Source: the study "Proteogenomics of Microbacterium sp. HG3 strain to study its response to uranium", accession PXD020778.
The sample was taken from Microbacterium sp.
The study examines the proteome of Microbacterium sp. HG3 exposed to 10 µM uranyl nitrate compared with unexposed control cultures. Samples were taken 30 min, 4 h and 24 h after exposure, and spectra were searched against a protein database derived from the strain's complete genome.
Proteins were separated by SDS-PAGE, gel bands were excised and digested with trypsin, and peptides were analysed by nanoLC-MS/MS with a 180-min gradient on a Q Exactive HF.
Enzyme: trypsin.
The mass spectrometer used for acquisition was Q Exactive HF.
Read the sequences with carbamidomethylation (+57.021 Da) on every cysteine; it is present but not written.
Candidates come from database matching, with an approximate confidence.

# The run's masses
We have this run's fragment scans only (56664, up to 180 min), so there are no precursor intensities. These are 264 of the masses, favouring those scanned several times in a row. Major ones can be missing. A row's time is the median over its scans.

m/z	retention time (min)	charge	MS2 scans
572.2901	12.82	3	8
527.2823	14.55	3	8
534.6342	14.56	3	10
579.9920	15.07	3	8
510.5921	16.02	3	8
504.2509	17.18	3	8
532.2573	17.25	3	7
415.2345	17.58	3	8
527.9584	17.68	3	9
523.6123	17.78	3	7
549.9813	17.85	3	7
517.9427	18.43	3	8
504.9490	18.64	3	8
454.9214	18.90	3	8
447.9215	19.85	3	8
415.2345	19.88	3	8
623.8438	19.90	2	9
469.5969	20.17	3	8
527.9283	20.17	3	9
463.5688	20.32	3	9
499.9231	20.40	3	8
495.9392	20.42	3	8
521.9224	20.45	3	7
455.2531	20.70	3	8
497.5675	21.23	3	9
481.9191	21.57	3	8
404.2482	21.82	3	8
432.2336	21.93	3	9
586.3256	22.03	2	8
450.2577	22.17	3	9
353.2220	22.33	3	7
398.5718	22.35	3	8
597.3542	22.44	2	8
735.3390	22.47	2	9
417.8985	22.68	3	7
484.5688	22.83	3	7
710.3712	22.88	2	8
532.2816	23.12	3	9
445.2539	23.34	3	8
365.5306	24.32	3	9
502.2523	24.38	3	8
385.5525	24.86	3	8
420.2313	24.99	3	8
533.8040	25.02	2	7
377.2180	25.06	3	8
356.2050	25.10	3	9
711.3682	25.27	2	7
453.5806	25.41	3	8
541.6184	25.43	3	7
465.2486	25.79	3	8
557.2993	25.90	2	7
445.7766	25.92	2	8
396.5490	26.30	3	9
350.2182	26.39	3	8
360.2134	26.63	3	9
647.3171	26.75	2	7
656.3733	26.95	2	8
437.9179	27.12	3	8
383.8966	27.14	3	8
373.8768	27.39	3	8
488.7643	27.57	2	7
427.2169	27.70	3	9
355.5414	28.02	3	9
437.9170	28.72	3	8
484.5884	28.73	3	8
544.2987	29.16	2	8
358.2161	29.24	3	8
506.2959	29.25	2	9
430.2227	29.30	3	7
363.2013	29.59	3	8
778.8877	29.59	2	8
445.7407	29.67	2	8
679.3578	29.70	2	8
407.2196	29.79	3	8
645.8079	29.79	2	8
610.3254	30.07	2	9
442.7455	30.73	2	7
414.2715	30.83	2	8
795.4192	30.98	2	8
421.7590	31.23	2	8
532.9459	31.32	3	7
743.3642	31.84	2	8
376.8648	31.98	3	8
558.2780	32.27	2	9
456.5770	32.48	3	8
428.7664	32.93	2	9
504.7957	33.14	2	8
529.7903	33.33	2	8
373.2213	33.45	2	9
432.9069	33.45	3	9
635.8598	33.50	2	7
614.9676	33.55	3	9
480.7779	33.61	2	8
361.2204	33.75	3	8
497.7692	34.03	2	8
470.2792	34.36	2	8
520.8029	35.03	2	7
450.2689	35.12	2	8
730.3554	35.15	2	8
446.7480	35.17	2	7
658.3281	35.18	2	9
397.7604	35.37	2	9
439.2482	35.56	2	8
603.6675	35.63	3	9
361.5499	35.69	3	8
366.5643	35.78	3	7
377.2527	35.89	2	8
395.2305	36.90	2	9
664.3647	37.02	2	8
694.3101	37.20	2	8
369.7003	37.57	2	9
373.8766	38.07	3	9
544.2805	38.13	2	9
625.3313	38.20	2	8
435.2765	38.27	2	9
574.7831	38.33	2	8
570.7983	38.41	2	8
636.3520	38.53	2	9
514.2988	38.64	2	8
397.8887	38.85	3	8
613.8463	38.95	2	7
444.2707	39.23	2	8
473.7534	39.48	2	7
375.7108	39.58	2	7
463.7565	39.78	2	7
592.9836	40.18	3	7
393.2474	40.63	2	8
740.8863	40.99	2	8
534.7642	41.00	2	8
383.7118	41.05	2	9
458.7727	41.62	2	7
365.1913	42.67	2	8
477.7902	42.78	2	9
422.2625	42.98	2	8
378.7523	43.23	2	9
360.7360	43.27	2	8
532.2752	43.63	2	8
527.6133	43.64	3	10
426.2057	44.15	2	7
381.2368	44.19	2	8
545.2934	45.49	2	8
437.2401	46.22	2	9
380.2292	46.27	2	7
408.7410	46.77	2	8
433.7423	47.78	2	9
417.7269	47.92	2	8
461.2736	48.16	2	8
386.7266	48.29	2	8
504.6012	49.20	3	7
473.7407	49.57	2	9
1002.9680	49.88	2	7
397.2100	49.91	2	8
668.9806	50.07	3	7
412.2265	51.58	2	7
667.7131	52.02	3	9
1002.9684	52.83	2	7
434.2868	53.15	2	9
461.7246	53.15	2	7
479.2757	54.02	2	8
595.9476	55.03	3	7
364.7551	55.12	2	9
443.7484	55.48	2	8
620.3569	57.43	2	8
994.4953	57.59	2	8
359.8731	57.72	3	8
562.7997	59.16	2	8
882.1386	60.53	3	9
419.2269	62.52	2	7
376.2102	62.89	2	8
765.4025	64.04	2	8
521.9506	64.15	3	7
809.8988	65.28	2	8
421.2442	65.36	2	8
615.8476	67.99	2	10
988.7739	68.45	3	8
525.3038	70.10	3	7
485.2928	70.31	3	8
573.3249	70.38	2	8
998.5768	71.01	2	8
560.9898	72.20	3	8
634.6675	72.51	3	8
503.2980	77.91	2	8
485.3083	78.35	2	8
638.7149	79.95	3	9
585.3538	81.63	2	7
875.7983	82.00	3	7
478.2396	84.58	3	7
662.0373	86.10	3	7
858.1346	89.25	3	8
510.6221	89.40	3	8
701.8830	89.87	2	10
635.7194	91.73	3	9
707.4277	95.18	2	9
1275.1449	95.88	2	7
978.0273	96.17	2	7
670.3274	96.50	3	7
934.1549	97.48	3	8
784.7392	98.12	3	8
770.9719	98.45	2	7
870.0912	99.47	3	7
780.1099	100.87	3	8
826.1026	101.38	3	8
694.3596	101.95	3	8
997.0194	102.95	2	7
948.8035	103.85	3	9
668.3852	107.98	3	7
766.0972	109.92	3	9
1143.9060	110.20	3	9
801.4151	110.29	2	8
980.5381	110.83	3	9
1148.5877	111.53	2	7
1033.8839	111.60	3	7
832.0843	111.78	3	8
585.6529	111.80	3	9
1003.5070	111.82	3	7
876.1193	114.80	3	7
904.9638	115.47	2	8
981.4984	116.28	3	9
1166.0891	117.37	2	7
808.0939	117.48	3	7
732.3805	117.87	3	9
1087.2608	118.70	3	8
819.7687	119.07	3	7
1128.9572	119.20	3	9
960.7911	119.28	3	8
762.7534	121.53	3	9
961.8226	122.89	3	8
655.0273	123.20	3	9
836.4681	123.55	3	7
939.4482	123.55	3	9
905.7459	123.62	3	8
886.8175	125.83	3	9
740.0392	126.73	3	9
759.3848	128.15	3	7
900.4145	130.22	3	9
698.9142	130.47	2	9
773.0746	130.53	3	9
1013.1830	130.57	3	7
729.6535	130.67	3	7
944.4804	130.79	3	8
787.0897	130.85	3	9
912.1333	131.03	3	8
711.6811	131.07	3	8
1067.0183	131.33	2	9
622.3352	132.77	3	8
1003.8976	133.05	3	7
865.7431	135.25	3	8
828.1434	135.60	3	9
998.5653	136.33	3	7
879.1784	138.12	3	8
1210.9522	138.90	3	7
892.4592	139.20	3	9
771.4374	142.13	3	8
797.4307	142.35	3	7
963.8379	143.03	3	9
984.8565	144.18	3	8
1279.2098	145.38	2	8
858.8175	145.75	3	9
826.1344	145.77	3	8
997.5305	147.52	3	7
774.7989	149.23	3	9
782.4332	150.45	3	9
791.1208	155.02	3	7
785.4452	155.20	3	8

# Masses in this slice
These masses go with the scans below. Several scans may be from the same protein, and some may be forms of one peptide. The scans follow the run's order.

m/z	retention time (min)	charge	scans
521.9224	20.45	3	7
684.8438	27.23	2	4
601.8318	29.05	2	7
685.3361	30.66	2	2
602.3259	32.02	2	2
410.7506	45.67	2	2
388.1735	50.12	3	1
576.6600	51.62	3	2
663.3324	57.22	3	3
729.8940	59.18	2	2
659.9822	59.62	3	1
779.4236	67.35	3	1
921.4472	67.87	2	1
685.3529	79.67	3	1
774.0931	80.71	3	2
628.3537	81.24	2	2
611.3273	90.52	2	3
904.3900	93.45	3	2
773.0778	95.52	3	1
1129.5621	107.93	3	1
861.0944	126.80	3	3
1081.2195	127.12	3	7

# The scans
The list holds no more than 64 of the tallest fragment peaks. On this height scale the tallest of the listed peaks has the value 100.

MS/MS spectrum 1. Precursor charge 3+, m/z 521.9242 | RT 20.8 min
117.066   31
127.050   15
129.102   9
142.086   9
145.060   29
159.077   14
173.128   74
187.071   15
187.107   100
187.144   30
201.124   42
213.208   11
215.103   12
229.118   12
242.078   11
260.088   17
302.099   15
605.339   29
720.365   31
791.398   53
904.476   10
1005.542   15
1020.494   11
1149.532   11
Plausible peptides:
- GSDADITIADAGSSRK (prob. 90%)
Source protein: DUF2662 domain-containing protein (F6W70_16695, A0AAD3X210, Microbacterium maritypicum)
Peak labels: {"a(2)": 117.07, "b(2)-H2O": 127.05, "y(1)-H2O": 129.10, "b(2)": 145.06, "b(3)-H2O": 242.08, "b(3)": 260.09, "int DAD": 302.10, "y(6)": 605.34, "y(7)": 720.37, "y(8)": 791.40, "y(9)": 904.48, "y(10)": 1005.54}

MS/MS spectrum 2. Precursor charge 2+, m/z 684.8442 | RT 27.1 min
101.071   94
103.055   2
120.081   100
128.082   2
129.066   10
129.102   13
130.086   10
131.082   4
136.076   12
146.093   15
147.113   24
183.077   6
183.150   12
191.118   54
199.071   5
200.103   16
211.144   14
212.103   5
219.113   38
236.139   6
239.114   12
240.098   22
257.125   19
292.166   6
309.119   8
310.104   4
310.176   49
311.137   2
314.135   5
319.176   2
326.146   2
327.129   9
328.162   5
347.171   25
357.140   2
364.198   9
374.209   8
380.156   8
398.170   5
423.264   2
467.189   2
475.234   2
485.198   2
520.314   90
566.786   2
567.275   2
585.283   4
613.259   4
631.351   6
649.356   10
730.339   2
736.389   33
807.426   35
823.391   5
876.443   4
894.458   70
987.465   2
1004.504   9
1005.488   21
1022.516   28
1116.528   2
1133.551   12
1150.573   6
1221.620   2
Plausible peptides:
- FAQQSASEPIYK (prob. 99%)
Source protein: 50S ribosomal protein L22 (rplV, A0ACD4B4S6, Microbacterium maritypicum)
Peak labels: {"Imm-Q": 101.07, "Imm-F": 120.08, "y(1)-H2O": 129.10, "y(1)-NH3": 130.09, "Imm-Y": 136.08, "y(1)": 147.11, "int PI-CO": 183.15, "a(2)": 191.12, "int AQ": 200.10, "int PI": 211.14, "b(2)": 219.11, "int QQ": 257.13, "y(2)-H2O": 292.17, "y(2)": 310.18, "int SEP": 314.14, "a(3)": 319.18, "int AQQ": 328.16, "b(3)": 347.17, "int PIY": 374.21, "y(3)": 423.26, "b(4)": 475.23, "y(4)": 520.31, "y(10)-H2O 2+": 566.79, "y(10)-NH3 2+": 567.28, "y(5)-H2O": 631.35, "y(5)": 649.36, "y(6)": 736.39, "y(7)": 807.43, "y(8)-H2O": 876.44, "y(8)": 894.46, "y(9)-H2O": 1004.50, "y(9)-NH3": 1005.49, "y(9)": 1022.52, "y(10)-NH3": 1133.55, "y(10)": 1150.57, "y(11)": 1221.62}

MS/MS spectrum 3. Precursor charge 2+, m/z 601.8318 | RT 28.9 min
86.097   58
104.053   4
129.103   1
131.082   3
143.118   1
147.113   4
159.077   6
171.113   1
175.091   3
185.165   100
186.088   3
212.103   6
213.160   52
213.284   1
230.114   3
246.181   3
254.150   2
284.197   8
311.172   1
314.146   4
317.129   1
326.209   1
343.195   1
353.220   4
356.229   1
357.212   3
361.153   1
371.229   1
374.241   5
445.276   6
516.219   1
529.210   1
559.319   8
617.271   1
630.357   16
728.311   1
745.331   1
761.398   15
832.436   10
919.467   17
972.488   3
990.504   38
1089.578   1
Plausible peptides:
- LVASAMANAQVK (prob. 99%)
Source protein: 50S ribosomal protein L22 (rplV, A0ACD4B4S6, Microbacterium maritypicum)
Peak labels: {"Imm-L/I": 86.10, "Imm-M": 104.05, "y(1)-H2O": 129.10, "int AS-CO": 131.08, "int VA-CO": 143.12, "y(1)": 147.11, "int AS": 159.08, "int VA": 171.11, "a(2)": 185.17, "int AN": 186.09, "int ASA-H2O": 212.10, "b(2)": 213.16, "int ASA": 230.11, "y(2)": 246.18, "b(3)": 284.20, "int NAQ": 314.15, "int MAN": 317.13, "b(4)-H2O": 353.22, "y(3)-H2O": 356.23, "y(3)-NH3": 357.21, "int ASAM": 361.15, "b(4)": 371.23, "y(3)": 374.24, "y(4)": 445.28, "y(5)": 559.32, "y(6)": 630.36, "y(7)": 761.40, "y(8)": 832.44, "y(9)": 919.47, "y(10)-H2O": 972.49, "y(10)": 990.50, "y(11)": 1089.58}

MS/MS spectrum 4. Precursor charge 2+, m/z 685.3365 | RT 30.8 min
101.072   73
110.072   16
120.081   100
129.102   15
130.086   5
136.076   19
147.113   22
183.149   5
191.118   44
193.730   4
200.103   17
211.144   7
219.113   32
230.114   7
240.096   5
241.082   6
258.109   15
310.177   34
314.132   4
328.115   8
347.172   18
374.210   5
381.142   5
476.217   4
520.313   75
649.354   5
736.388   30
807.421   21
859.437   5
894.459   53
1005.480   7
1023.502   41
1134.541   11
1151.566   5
Relative to scan 2, this peptide measures about 0.98 Da heavier. Shared peaks include that scan's b(3), y(1), y(2), y(4), y(5), y(6), y(7) and y(8). Moved by the same mass: that scan's b(4) to 476.22, y(9) to 1023.50, y(10) to 1151.57.
Plausible peptides:
- FAQQ(+0.98)SASEPIYK (prob. 99%)
Source protein: 50S ribosomal protein L22 (rplV, A0ACD4B4S6, Microbacterium maritypicum)
Peak labels: {"Imm-Q": 101.07, "Imm-F": 120.08, "y(1)-H2O": 129.10, "y(1)-NH3": 130.09, "Imm-Y": 136.08, "y(1)": 147.11, "int PI-CO": 183.15, "a(2)": 191.12, "int AQ": 200.10, "int PI": 211.14, "b(2)": 219.11, "int QQ(+0.98)-CO": 230.11, "int QQ(+0.98)": 258.11, "y(2)": 310.18, "int SEP": 314.13, "b(3)": 347.17, "int PIY": 374.21, "b(4)": 476.22, "y(4)": 520.31, "y(5)": 649.35, "y(6)": 736.39, "y(7)": 807.42, "y(8)": 894.46, "y(9)": 1023.50, "y(10)-NH3": 1134.54, "y(10)": 1151.57}

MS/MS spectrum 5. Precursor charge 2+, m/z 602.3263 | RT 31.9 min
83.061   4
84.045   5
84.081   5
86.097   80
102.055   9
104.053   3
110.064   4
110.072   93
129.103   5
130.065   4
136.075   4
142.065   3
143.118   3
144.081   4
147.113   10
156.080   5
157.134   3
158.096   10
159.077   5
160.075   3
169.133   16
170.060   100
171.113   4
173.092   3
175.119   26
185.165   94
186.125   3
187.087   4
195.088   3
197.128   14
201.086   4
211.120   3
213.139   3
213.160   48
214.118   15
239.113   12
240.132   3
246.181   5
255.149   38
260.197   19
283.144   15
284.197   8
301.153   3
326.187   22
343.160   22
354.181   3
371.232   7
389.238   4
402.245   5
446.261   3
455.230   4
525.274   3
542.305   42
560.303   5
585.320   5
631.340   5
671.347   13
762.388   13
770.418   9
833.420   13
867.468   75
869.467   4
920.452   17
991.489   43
Relative to scan 3, the neutral mass is about 0.99 Da heavier. Recurring here: that scan's b(2), b(3), b(4), y(1) and y(2). Moved by the same mass: that scan's y(4) to 446.26, y(5) to 560.30, y(6) to 631.34, y(7) to 762.39, y(8) to 833.42.
Plausible peptides:
- LVASAMANAQ(+0.98)VK (prob. 90%)
- LVASAMAN(+0.98)AQVK (prob. 5%)
The fragments leave the site open.
Source protein: 50S ribosomal protein L22 (rplV, A0ACD4B4S6, Microbacterium maritypicum)
Peak labels (first sequence): {"Imm-K-NH3": 84.08, "Imm-L/I": 86.10, "Imm-M": 104.05, "y(1)-H2O": 129.10, "y(1)": 147.11, "a(2)": 185.17, "b(2)": 213.16, "y(2)": 246.18, "b(3)": 284.20, "b(4)": 371.23, "y(4)": 446.26, "y(5)": 560.30, "y(6)": 631.34, "y(7)": 762.39, "y(8)": 833.42, "y(9)": 920.45, "y(10)": 991.49}

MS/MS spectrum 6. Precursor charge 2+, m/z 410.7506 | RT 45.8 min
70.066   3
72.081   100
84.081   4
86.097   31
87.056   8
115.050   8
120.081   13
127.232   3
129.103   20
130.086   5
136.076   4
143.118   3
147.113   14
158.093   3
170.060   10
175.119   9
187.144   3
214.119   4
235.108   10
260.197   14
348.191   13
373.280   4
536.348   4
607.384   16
Plausible peptides:
- GGVAYLLK (prob. 99%)
Source protein: 2-isopropylmalate synthase (leuA, A0AAJ5VDW3, Microbacterium maritypicum)
Peak labels: {"Imm-V": 72.08, "Imm-K-NH3": 84.08, "Imm-L/I": 86.10, "a(2)": 87.06, "b(2)": 115.05, "y(1)-H2O": 129.10, "y(1)-NH3": 130.09, "Imm-Y": 136.08, "y(1)": 147.11, "b(3)": 214.12, "int AY": 235.11, "y(2)": 260.20, "int AYL": 348.19, "y(3)": 373.28, "y(4)": 536.35, "y(5)": 607.38}

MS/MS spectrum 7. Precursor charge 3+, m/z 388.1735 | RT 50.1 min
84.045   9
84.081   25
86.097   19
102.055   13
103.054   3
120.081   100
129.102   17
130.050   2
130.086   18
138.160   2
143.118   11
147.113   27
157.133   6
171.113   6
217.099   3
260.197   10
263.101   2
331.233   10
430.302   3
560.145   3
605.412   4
Plausible peptides:
- M(+15.99)TDNNETPPK (prob. 35%)
- other (prob. 65%)
Source protein: a variant or close relative of DUF3710 domain-containing protein (F6W70_08860, A0AAD3X549, Microbacterium maritypicum), if the peptide is right
Peak labels: {"Imm-E-H2O": 84.05, "Imm-K-NH3": 84.08, "Imm-E": 102.06, "y(1)-H2O": 129.10, "y(1)-NH3": 130.09, "y(1)": 147.11, "y(3) 2+": 171.11}

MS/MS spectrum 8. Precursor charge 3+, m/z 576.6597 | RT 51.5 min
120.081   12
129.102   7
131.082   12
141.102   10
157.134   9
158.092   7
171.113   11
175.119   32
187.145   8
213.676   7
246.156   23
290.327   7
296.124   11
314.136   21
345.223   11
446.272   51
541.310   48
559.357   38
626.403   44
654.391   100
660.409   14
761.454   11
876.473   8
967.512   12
Plausible peptides:
- LREAALPTDTTITIGR (prob. 99%)
Source protein: DUF2662 domain-containing protein (F6W70_16695, A0AAD3X210, Microbacterium maritypicum)
Peak labels: {"y(1)-NH3": 158.09, "int IG": 171.11, "y(1)": 175.12, "int PTD-H2O": 296.12, "int PTD": 314.14, "y(3)": 345.22, "y(4)": 446.27, "b(5)": 541.31, "y(5)": 559.36, "a(6)": 626.40, "b(6)": 654.39, "y(6)": 660.41, "y(7)": 761.45, "y(8)": 876.47, "b(9)": 967.51}

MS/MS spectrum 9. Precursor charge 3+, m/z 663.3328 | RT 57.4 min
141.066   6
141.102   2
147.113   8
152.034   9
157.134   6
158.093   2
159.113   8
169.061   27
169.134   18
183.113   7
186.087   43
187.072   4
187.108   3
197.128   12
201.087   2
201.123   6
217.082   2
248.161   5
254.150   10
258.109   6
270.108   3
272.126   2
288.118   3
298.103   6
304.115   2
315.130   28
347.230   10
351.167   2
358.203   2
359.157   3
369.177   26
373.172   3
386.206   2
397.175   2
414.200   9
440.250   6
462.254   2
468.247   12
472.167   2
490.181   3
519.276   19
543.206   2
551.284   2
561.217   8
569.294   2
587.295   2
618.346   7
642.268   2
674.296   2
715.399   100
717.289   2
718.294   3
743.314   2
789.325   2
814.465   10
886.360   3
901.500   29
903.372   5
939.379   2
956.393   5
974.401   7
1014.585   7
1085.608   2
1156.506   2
Plausible peptides:
- GQEVSDTGEAISVPVGDVTK (prob. 99%)
Peak labels: {"y(1)": 147.11, "a(2)": 158.09, "int VS-CO": 159.11, "b(2)-NH3": 169.06, "int VP-CO": 169.13, "int IS-H2O": 183.11, "b(2)": 186.09, "int GE": 187.07, "int VS": 187.11, "int VP": 197.13, "int EA": 201.09, "int IS": 201.12, "int DT": 217.08, "y(2)": 248.16, "int PVG": 254.15, "int QE": 258.11, "int TGE-H2O": 270.11, "int VGD": 272.13, "int TGE": 288.12, "b(3)-NH3": 298.10, "int SDT": 304.12, "b(3)": 315.13, "y(3)": 347.23, "y(7) 2+": 358.20, "int TGEA": 359.16, "int PVGD": 369.18, "int GDVT": 373.17, "a(4)": 386.21, "b(4)-NH3": 397.18, "b(4)": 414.20, "y(4)": 462.25, "int PVGDV": 468.25, "y(5)": 519.28, "int PVGDVT": 569.29, "y(6)": 618.35, "y(7)": 715.40, "y(8)": 814.47, "y(9)": 901.50, "b(9)": 903.37, "b(10)-H2O": 956.39, "b(10)": 974.40, "y(10)": 1014.59, "y(11)": 1085.61, "b(12)-H2O": 1156.51}

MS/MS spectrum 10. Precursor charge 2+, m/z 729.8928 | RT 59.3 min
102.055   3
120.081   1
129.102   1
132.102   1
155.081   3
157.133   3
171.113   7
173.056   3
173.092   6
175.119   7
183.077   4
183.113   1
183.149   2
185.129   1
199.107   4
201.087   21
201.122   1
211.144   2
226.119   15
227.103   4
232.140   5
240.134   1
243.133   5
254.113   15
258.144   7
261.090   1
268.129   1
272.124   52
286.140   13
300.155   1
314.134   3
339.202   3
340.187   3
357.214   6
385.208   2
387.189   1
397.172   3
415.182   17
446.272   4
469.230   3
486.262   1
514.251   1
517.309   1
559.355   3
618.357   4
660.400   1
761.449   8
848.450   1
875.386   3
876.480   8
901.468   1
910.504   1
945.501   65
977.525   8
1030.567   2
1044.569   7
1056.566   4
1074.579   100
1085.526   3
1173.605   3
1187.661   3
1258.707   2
Relative to scan 8, this peptide measures about 269.19 Da lighter. Shared peaks include that scan's y(1), y(4), y(5), y(6), y(7) and y(8). Moved by the same mass: that scan's b(5) to 272.12 (b(3) here), b(6) to 385.21 (b(4) here).
Plausible peptides:
- EAALPTDTTITIGR (prob. 99%)
Source protein: DUF2662 domain-containing protein (F6W70_16695, A0AAD3X210, Microbacterium maritypicum)
Peak labels: {"a(1)": 102.06, "int AL-CO": 157.13, "int IG": 171.11, "a(2)": 173.09, "y(1)": 175.12, "b(2)-H2O": 183.08, "int LP-CO": 183.15, "int AL": 185.13, "int PT": 199.11, "b(2)": 201.09, "int LP": 211.14, "y(2)": 232.14, "b(3)-H2O": 254.11, "b(3)": 272.12, "int PTD": 314.13, "a(4)": 357.21, "b(4)": 385.21, "y(4)": 446.27, "y(5)": 559.36, "y(6)": 660.40, "y(7)": 761.45, "y(8)": 876.48, "y(9)": 977.53, "y(10)-H2O": 1056.57, "y(10)": 1074.58, "y(11)": 1187.66, "y(12)": 1258.71}
Probably mixed in: DGLEVPTETGITAR, charge 2, m/z 729.87; its peaks: b(2) 173.06, b(3) 286.14, b(4) 415.18, b(5) 514.25, y(5) 517.31, y(6) 618.36, y(8) 848.45, y(9) 945.50, y(10) 1044.57, y(11) 1173.61

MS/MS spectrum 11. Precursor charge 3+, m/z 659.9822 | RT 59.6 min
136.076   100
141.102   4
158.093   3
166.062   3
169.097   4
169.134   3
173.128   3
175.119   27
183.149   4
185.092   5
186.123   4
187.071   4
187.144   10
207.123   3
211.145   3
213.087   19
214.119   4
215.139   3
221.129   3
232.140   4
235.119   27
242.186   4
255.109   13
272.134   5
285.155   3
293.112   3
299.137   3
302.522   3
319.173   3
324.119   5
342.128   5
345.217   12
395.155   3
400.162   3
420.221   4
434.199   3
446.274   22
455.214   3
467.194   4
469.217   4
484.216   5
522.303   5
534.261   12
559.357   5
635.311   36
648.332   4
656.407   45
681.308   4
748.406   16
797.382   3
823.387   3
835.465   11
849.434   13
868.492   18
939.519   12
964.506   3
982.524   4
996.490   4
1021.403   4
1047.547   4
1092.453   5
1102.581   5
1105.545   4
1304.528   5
Plausible peptides:
- EGYYEPHYAPDPLTAVR (prob. 90%)
- EGYYEPHYAPDPITAVR (prob. 10%)
I/L variants: identical fragment masses.
Source protein: Metal-dependent phosphoesterase (MLI01_17400, A0A4Y4B4T8, Microbacterium maritypicum)
Peak labels (first sequence): {"Imm-Y": 136.08, "int AP-CO": 141.10, "y(1)-NH3": 158.09, "int AP": 169.10, "y(1)": 175.12, "int PL-CO": 183.15, "int PD-CO": 185.09, "b(2)": 187.07, "int LT-CO": 187.14, "int PH-CO": 207.12, "int PL": 211.15, "int PD": 213.09, "int LT": 215.14, "int PH": 235.12, "int YE": 293.11, "y(4)": 446.27, "int PHYA": 469.22, "y(5)": 559.36, "y(6)": 656.41, "y(8)": 868.49, "y(9)": 939.52, "b(8)-H2O": 1021.40, "b(9)-H2O": 1092.45, "y(10)": 1102.58, "b(11)-H2O": 1304.53}
Probably mixed in: DRPDLAEFSLR, charge 2, m/z 659.84; its peaks: b(2) 272.13, b(4) 484.22, y(4) 522.30, b(7) 797.38, y(7) 835.47, y(9) 1047.55

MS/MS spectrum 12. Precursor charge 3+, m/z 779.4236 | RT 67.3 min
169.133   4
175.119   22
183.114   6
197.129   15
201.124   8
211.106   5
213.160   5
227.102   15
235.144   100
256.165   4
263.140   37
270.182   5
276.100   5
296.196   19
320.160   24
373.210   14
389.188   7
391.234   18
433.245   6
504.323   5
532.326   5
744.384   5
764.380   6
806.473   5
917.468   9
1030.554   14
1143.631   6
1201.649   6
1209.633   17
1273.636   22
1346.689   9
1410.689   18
Plausible peptides:
- YVGVLPVVVHGGGPQISNM(+15.99)LQR (prob. 90%)
Peak labels: {"int PV-CO": 169.13, "y(1)": 175.12, "int IS-H2O": 183.11, "int PV": 197.13, "int IS": 201.12, "int VL": 213.16, "a(2)": 235.14, "int VGV": 256.17, "b(2)": 263.14, "int GVL": 270.18, "int PVV": 296.20, "b(3)": 320.16, "int M(+15.99)LQ": 389.19, "b(10) 2+": 532.33, "y(6)": 764.38, "y(12)-CH4SO": 1209.63, "y(12)": 1273.64, "y(13)-CH4SO": 1346.69, "y(13)": 1410.69}

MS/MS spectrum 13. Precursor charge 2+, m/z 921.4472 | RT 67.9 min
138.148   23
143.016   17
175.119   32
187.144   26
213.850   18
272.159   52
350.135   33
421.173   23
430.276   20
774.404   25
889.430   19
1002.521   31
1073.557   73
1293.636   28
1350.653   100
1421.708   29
Plausible peptides:
- SDFAAGGYALDTQDAALR (prob. 90%)
Source protein: Alpha/beta hydrolase (PWF71_07095, A0AAJ6AR61, Microbacterium maritypicum)
Peak labels: {"y(1)": 175.12, "b(3)": 350.14, "b(4)": 421.17, "y(4)": 430.28, "y(7)": 774.40, "y(8)": 889.43, "y(9)": 1002.52, "y(10)": 1073.56, "y(12)": 1293.64, "y(13)": 1350.65, "y(14)": 1421.71}

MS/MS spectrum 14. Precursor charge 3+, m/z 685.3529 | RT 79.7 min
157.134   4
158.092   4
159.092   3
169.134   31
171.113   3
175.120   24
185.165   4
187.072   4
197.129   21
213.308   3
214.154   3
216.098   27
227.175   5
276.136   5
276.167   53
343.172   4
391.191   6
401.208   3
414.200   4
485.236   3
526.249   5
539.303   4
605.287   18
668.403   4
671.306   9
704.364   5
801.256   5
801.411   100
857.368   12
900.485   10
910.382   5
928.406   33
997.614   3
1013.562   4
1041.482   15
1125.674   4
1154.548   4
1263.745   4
Plausible peptides:
- SPSAAAGEGEALLVPVVDDTR (prob. 99%)
Source protein: FHA domain-containing protein (MLI01_16230, A0A4Y4B4R6, Microbacterium maritypicum)
Peak labels: {"y(1)-NH3": 158.09, "int VP-CO": 169.13, "y(1)": 175.12, "int GE": 187.07, "int VP": 197.13, "int LL": 227.18, "y(2)": 276.17, "y(3)": 391.19, "y(7) 2+": 401.21, "b(5)": 414.20, "b(6)": 485.24, "int PVVDD": 526.25, "y(5)": 605.29, "b(8)": 671.31, "y(6)": 704.36, "y(7)": 801.41, "b(10)": 857.37, "y(8)": 900.49, "b(11)-H2O": 910.38, "b(11)": 928.41, "y(9)": 1013.56, "b(12)": 1041.48, "b(13)": 1154.55}

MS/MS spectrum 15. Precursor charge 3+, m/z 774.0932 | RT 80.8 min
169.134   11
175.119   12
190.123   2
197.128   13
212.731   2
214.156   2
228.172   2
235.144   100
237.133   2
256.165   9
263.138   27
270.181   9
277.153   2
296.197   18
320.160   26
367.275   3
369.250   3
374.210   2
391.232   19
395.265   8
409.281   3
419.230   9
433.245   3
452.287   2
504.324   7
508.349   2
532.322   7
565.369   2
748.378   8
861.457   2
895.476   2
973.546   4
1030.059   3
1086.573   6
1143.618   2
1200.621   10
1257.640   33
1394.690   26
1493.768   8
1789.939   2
Compared with scan 12, the neutral mass is about 15.99 Da lighter. The peaks in common include scan 12's b(2), b(3) and y(1). Moved by the same mass: scan 12's y(6) to 748.38, y(12) to 1257.64, y(13) to 1394.69.
Plausible peptides:
- YVGVLPVVVHGGGPQISNMLQR (prob. 99%)
Peak labels: {"int PV-CO": 169.13, "y(1)": 175.12, "int PV": 197.13, "a(2)": 235.14, "int VH": 237.13, "int VGV": 256.17, "b(2)": 263.14, "int GVL": 270.18, "int PVV": 296.20, "b(3)": 320.16, "int VGVL": 369.25, "a(4)": 391.23, "int PVVV": 395.27, "int VLPV": 409.28, "b(4)": 419.23, "int PVVVH": 532.32, "y(6)": 748.38, "y(7)": 861.46, "y(9)": 1086.57, "y(11)": 1200.62, "y(12)": 1257.64, "y(13)": 1394.69, "y(14)": 1493.77}

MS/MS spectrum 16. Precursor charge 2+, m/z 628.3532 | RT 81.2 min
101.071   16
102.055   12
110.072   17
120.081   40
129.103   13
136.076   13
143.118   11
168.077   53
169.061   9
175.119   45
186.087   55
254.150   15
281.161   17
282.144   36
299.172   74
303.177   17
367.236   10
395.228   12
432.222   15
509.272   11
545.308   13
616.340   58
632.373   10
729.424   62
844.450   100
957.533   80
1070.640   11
Plausible peptides:
- QGIIDIALEGAR (prob. 99%)
Source protein: 2-isopropylmalate synthase (leuA, A0AAJ5VDW3, Microbacterium maritypicum)
Peak labels: {"a(1)": 101.07, "Imm-E": 102.06, "b(2)-H2O": 168.08, "b(2)-NH3": 169.06, "y(1)": 175.12, "b(2)": 186.09, "b(3)-H2O": 281.16, "b(3)-NH3": 282.14, "b(3)": 299.17, "y(3)": 303.18, "b(4)-NH3": 395.23, "y(4)": 432.22, "b(5)-H2O": 509.27, "y(5)": 545.31, "y(6)": 616.34, "y(7)": 729.42, "y(8)": 844.45, "y(9)": 957.53}

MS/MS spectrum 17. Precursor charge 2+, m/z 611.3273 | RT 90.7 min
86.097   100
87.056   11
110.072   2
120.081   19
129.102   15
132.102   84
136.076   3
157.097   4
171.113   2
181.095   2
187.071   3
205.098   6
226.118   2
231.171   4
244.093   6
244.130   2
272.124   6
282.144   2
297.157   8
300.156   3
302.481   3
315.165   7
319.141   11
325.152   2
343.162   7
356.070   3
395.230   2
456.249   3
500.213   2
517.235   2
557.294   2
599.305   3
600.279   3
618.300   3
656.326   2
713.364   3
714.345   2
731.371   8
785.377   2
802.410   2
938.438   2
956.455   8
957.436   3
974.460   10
Plausible peptides:
- DALRIYADATL (prob. 90%)
Peak labels: {"Imm-L/I": 86.10, "y(1)": 132.10, "Imm-Y": 136.08, "b(2)": 187.07, "b(3)-H2O": 282.14, "b(3)": 300.16, "b(4)": 456.25}

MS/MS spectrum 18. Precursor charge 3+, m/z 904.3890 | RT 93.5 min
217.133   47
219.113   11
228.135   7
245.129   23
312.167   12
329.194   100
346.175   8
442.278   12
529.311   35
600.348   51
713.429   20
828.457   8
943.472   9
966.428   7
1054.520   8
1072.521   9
Plausible peptides: no reliable match

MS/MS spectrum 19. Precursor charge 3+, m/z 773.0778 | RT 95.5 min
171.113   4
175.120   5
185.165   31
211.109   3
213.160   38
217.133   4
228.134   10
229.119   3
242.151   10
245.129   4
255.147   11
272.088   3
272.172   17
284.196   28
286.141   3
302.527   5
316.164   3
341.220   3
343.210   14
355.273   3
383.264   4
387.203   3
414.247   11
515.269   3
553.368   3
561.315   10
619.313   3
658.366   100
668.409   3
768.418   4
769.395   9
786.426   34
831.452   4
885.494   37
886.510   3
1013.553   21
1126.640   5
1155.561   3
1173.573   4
Plausible peptides:
- IVAVGLDYADSSLQVQPFAAPR (prob. 99%)
Source protein: DUF3710 domain-containing protein (F6W70_08860, A0AAD3X549, Microbacterium maritypicum)
Peak labels: {"int VA": 171.11, "y(1)": 175.12, "a(2)": 185.17, "b(2)": 213.16, "int PF-CO": 217.13, "int QV": 228.13, "int LD": 229.12, "int LQ": 242.15, "int PF": 245.13, "y(2)-NH3": 255.15, "y(2)": 272.17, "b(3)": 284.20, "int GLD": 286.14, "int PFA": 316.16, "int LQV": 341.22, "y(3)": 343.21, "a(4)": 355.27, "b(4)": 383.26, "int PFAA": 387.20, "y(4)": 414.25, "b(6)": 553.37, "y(5)": 561.32, "y(6)": 658.37, "b(7)": 668.41, "y(7)-NH3": 769.40, "y(7)": 786.43, "b(8)": 831.45, "y(8)": 885.49, "y(9)": 1013.55, "y(10)": 1126.64, "b(12)-H2O": 1173.57}

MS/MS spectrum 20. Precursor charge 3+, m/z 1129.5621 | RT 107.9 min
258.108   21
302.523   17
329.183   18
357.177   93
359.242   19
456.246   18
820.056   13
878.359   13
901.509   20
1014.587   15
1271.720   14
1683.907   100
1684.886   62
Plausible peptides:
- GAVEVQELGLYDYEHPAEDSVALATQLEALR (prob. 60%)
- other (prob. 40%)
Peak labels: {"int QE": 258.11, "a(4)": 329.18, "b(4)": 357.18, "y(3)": 359.24, "b(5)": 456.25, "y(8)": 901.51, "y(9)": 1014.59, "y(12)": 1271.72, "y(16)": 1683.91}

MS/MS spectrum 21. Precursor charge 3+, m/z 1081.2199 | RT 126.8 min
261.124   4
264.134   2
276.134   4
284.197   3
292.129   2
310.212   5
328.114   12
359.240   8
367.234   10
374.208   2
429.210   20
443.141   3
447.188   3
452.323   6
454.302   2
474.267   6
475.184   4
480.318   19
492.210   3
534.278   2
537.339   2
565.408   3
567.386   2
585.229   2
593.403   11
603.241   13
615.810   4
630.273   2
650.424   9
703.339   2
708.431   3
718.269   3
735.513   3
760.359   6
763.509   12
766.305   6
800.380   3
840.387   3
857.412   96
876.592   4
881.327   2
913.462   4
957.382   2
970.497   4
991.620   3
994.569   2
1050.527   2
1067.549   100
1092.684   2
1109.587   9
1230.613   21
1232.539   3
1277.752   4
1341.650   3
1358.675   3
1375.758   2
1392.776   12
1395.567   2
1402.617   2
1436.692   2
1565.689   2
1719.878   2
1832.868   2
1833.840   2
Plausible peptides: no reliable match

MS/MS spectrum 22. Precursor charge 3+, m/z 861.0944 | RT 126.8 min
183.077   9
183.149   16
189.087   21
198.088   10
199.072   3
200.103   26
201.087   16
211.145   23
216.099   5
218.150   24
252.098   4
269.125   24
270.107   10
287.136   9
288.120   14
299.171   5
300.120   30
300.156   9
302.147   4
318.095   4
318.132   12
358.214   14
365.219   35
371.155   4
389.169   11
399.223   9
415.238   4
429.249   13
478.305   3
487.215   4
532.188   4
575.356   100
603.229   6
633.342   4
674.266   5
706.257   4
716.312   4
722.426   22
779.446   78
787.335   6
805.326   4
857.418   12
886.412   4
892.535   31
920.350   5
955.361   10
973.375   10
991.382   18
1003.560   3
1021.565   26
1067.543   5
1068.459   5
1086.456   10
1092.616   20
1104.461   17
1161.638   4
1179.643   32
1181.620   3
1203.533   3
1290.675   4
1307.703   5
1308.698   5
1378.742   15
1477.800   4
Plausible peptides:
- STEASDDVDALVAQSAEIGFPLFAK (prob. 99%)
Peak labels: {"int EA-H2O": 183.08, "int PL-CO": 183.15, "b(2)": 189.09, "int QS-H2O": 198.09, "int AQ": 200.10, "int EA": 201.09, "int PL": 211.15, "int QS": 216.10, "y(2)": 218.15, "int AQS-H2O": 269.13, "int EAS-H2O": 270.11, "int AQS": 287.14, "int EAS": 288.12, "int VAQ": 299.17, "b(3)-H2O": 300.12, "int DAL": 300.16, "int SDD": 318.10, "b(3)": 318.13, "int FPL": 358.21, "y(3)": 365.22, "b(4)-H2O": 371.16, "b(4)": 389.17, "int VDAL": 399.22, "int IGFP": 415.24, "int PLFA": 429.25, "y(4)": 478.31, "y(5)": 575.36, "b(7)": 706.26, "y(6)": 722.43, "y(7)": 779.45, "b(8)": 805.33, "y(8)": 892.54, "b(9)": 920.35, "b(10)-H2O": 973.38, "b(10)": 991.38, "y(9)-H2O": 1003.56, "y(9)": 1021.57, "b(11)-H2O": 1086.46, "y(10)": 1092.62, "b(11)": 1104.46, "y(11)-H2O": 1161.64, "y(11)": 1179.64, "b(12)": 1203.53, "y(12)-NH3": 1290.68, "y(12)": 1307.70, "y(12) 13C": 1308.70, "y(13)": 1378.74, "y(14)": 1477.80}

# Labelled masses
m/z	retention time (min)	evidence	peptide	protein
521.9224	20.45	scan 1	GSDADITIADAGSSRK	DUF2662 domain-containing protein (A0AAD3X210)
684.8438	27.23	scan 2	FAQQSASEPIYK	rplV
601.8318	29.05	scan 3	LVASAMANAQVK	rplV
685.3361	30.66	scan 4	FAQQ(+0.98)SASEPIYK	rplV
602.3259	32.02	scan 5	LVASAMANAQ(+0.98)VK (site uncertain)	rplV
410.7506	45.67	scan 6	GGVAYLLK	leuA
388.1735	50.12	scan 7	M(+15.99)TDNNETPPK (only a guess)	a variant or close relative of DUF3710 domain-containing protein (A0AAD3X549), if the peptide is right
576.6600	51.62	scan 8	LREAALPTDTTITIGR	DUF2662 domain-containing protein (A0AAD3X210)
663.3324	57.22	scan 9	GQEVSDTGEAISVPVGDVTK	-
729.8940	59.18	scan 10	EAALPTDTTITIGR	DUF2662 domain-containing protein (A0AAD3X210)
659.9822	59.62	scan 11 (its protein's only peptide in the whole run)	EGYYEPHYAPDPLTAVR	Metal-dependent phosphoesterase (A0A4Y4B4T8) (rests on one peptide)
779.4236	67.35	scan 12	YVGVLPVVVHGGGPQISNM(+15.99)LQR	-
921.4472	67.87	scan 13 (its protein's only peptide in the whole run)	SDFAAGGYALDTQDAALR	Alpha/beta hydrolase (A0AAJ6AR61) (rests on one peptide)
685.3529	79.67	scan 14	SPSAAAGEGEALLVPVVDDTR	FHA domain-containing protein (A0A4Y4B4R6)
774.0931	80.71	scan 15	YVGVLPVVVHGGGPQISNMLQR	-
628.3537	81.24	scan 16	QGIIDIALEGAR	leuA
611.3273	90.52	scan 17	DALRIYADATL	-
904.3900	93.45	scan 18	no label	-
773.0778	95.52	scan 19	IVAVGLDYADSSLQVQPFAAPR	DUF3710 domain-containing protein (A0AAD3X549)
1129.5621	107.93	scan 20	GAVEVQELGLYDYEHPAEDSVALATQLEALR (uncertain)	-
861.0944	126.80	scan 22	STEASDDVDALVAQSAEIGFPLFAK	-
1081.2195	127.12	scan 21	no label	-

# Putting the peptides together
- Scans 1, 8 and 10: 3 peptides of DUF2662 domain-containing protein (F6W70_16695, A0AAD3X210, Microbacterium maritypicum). These scans cover residues 178-193 and 222-237 of its 268 residues.
- Scans 2, 3, 4 and 5: 2 peptides of 50S ribosomal protein L22 (rplV, A0ACD4B4S6, Microbacterium maritypicum). These scans cover residues 39-62 of its 132 residues.
- Scans 6 and 16: 2 peptides of 2-isopropylmalate synthase (leuA, A0AAJ5VDW3, Microbacterium maritypicum). These scans cover residues 154-165 and 403-410 of its 584 residues.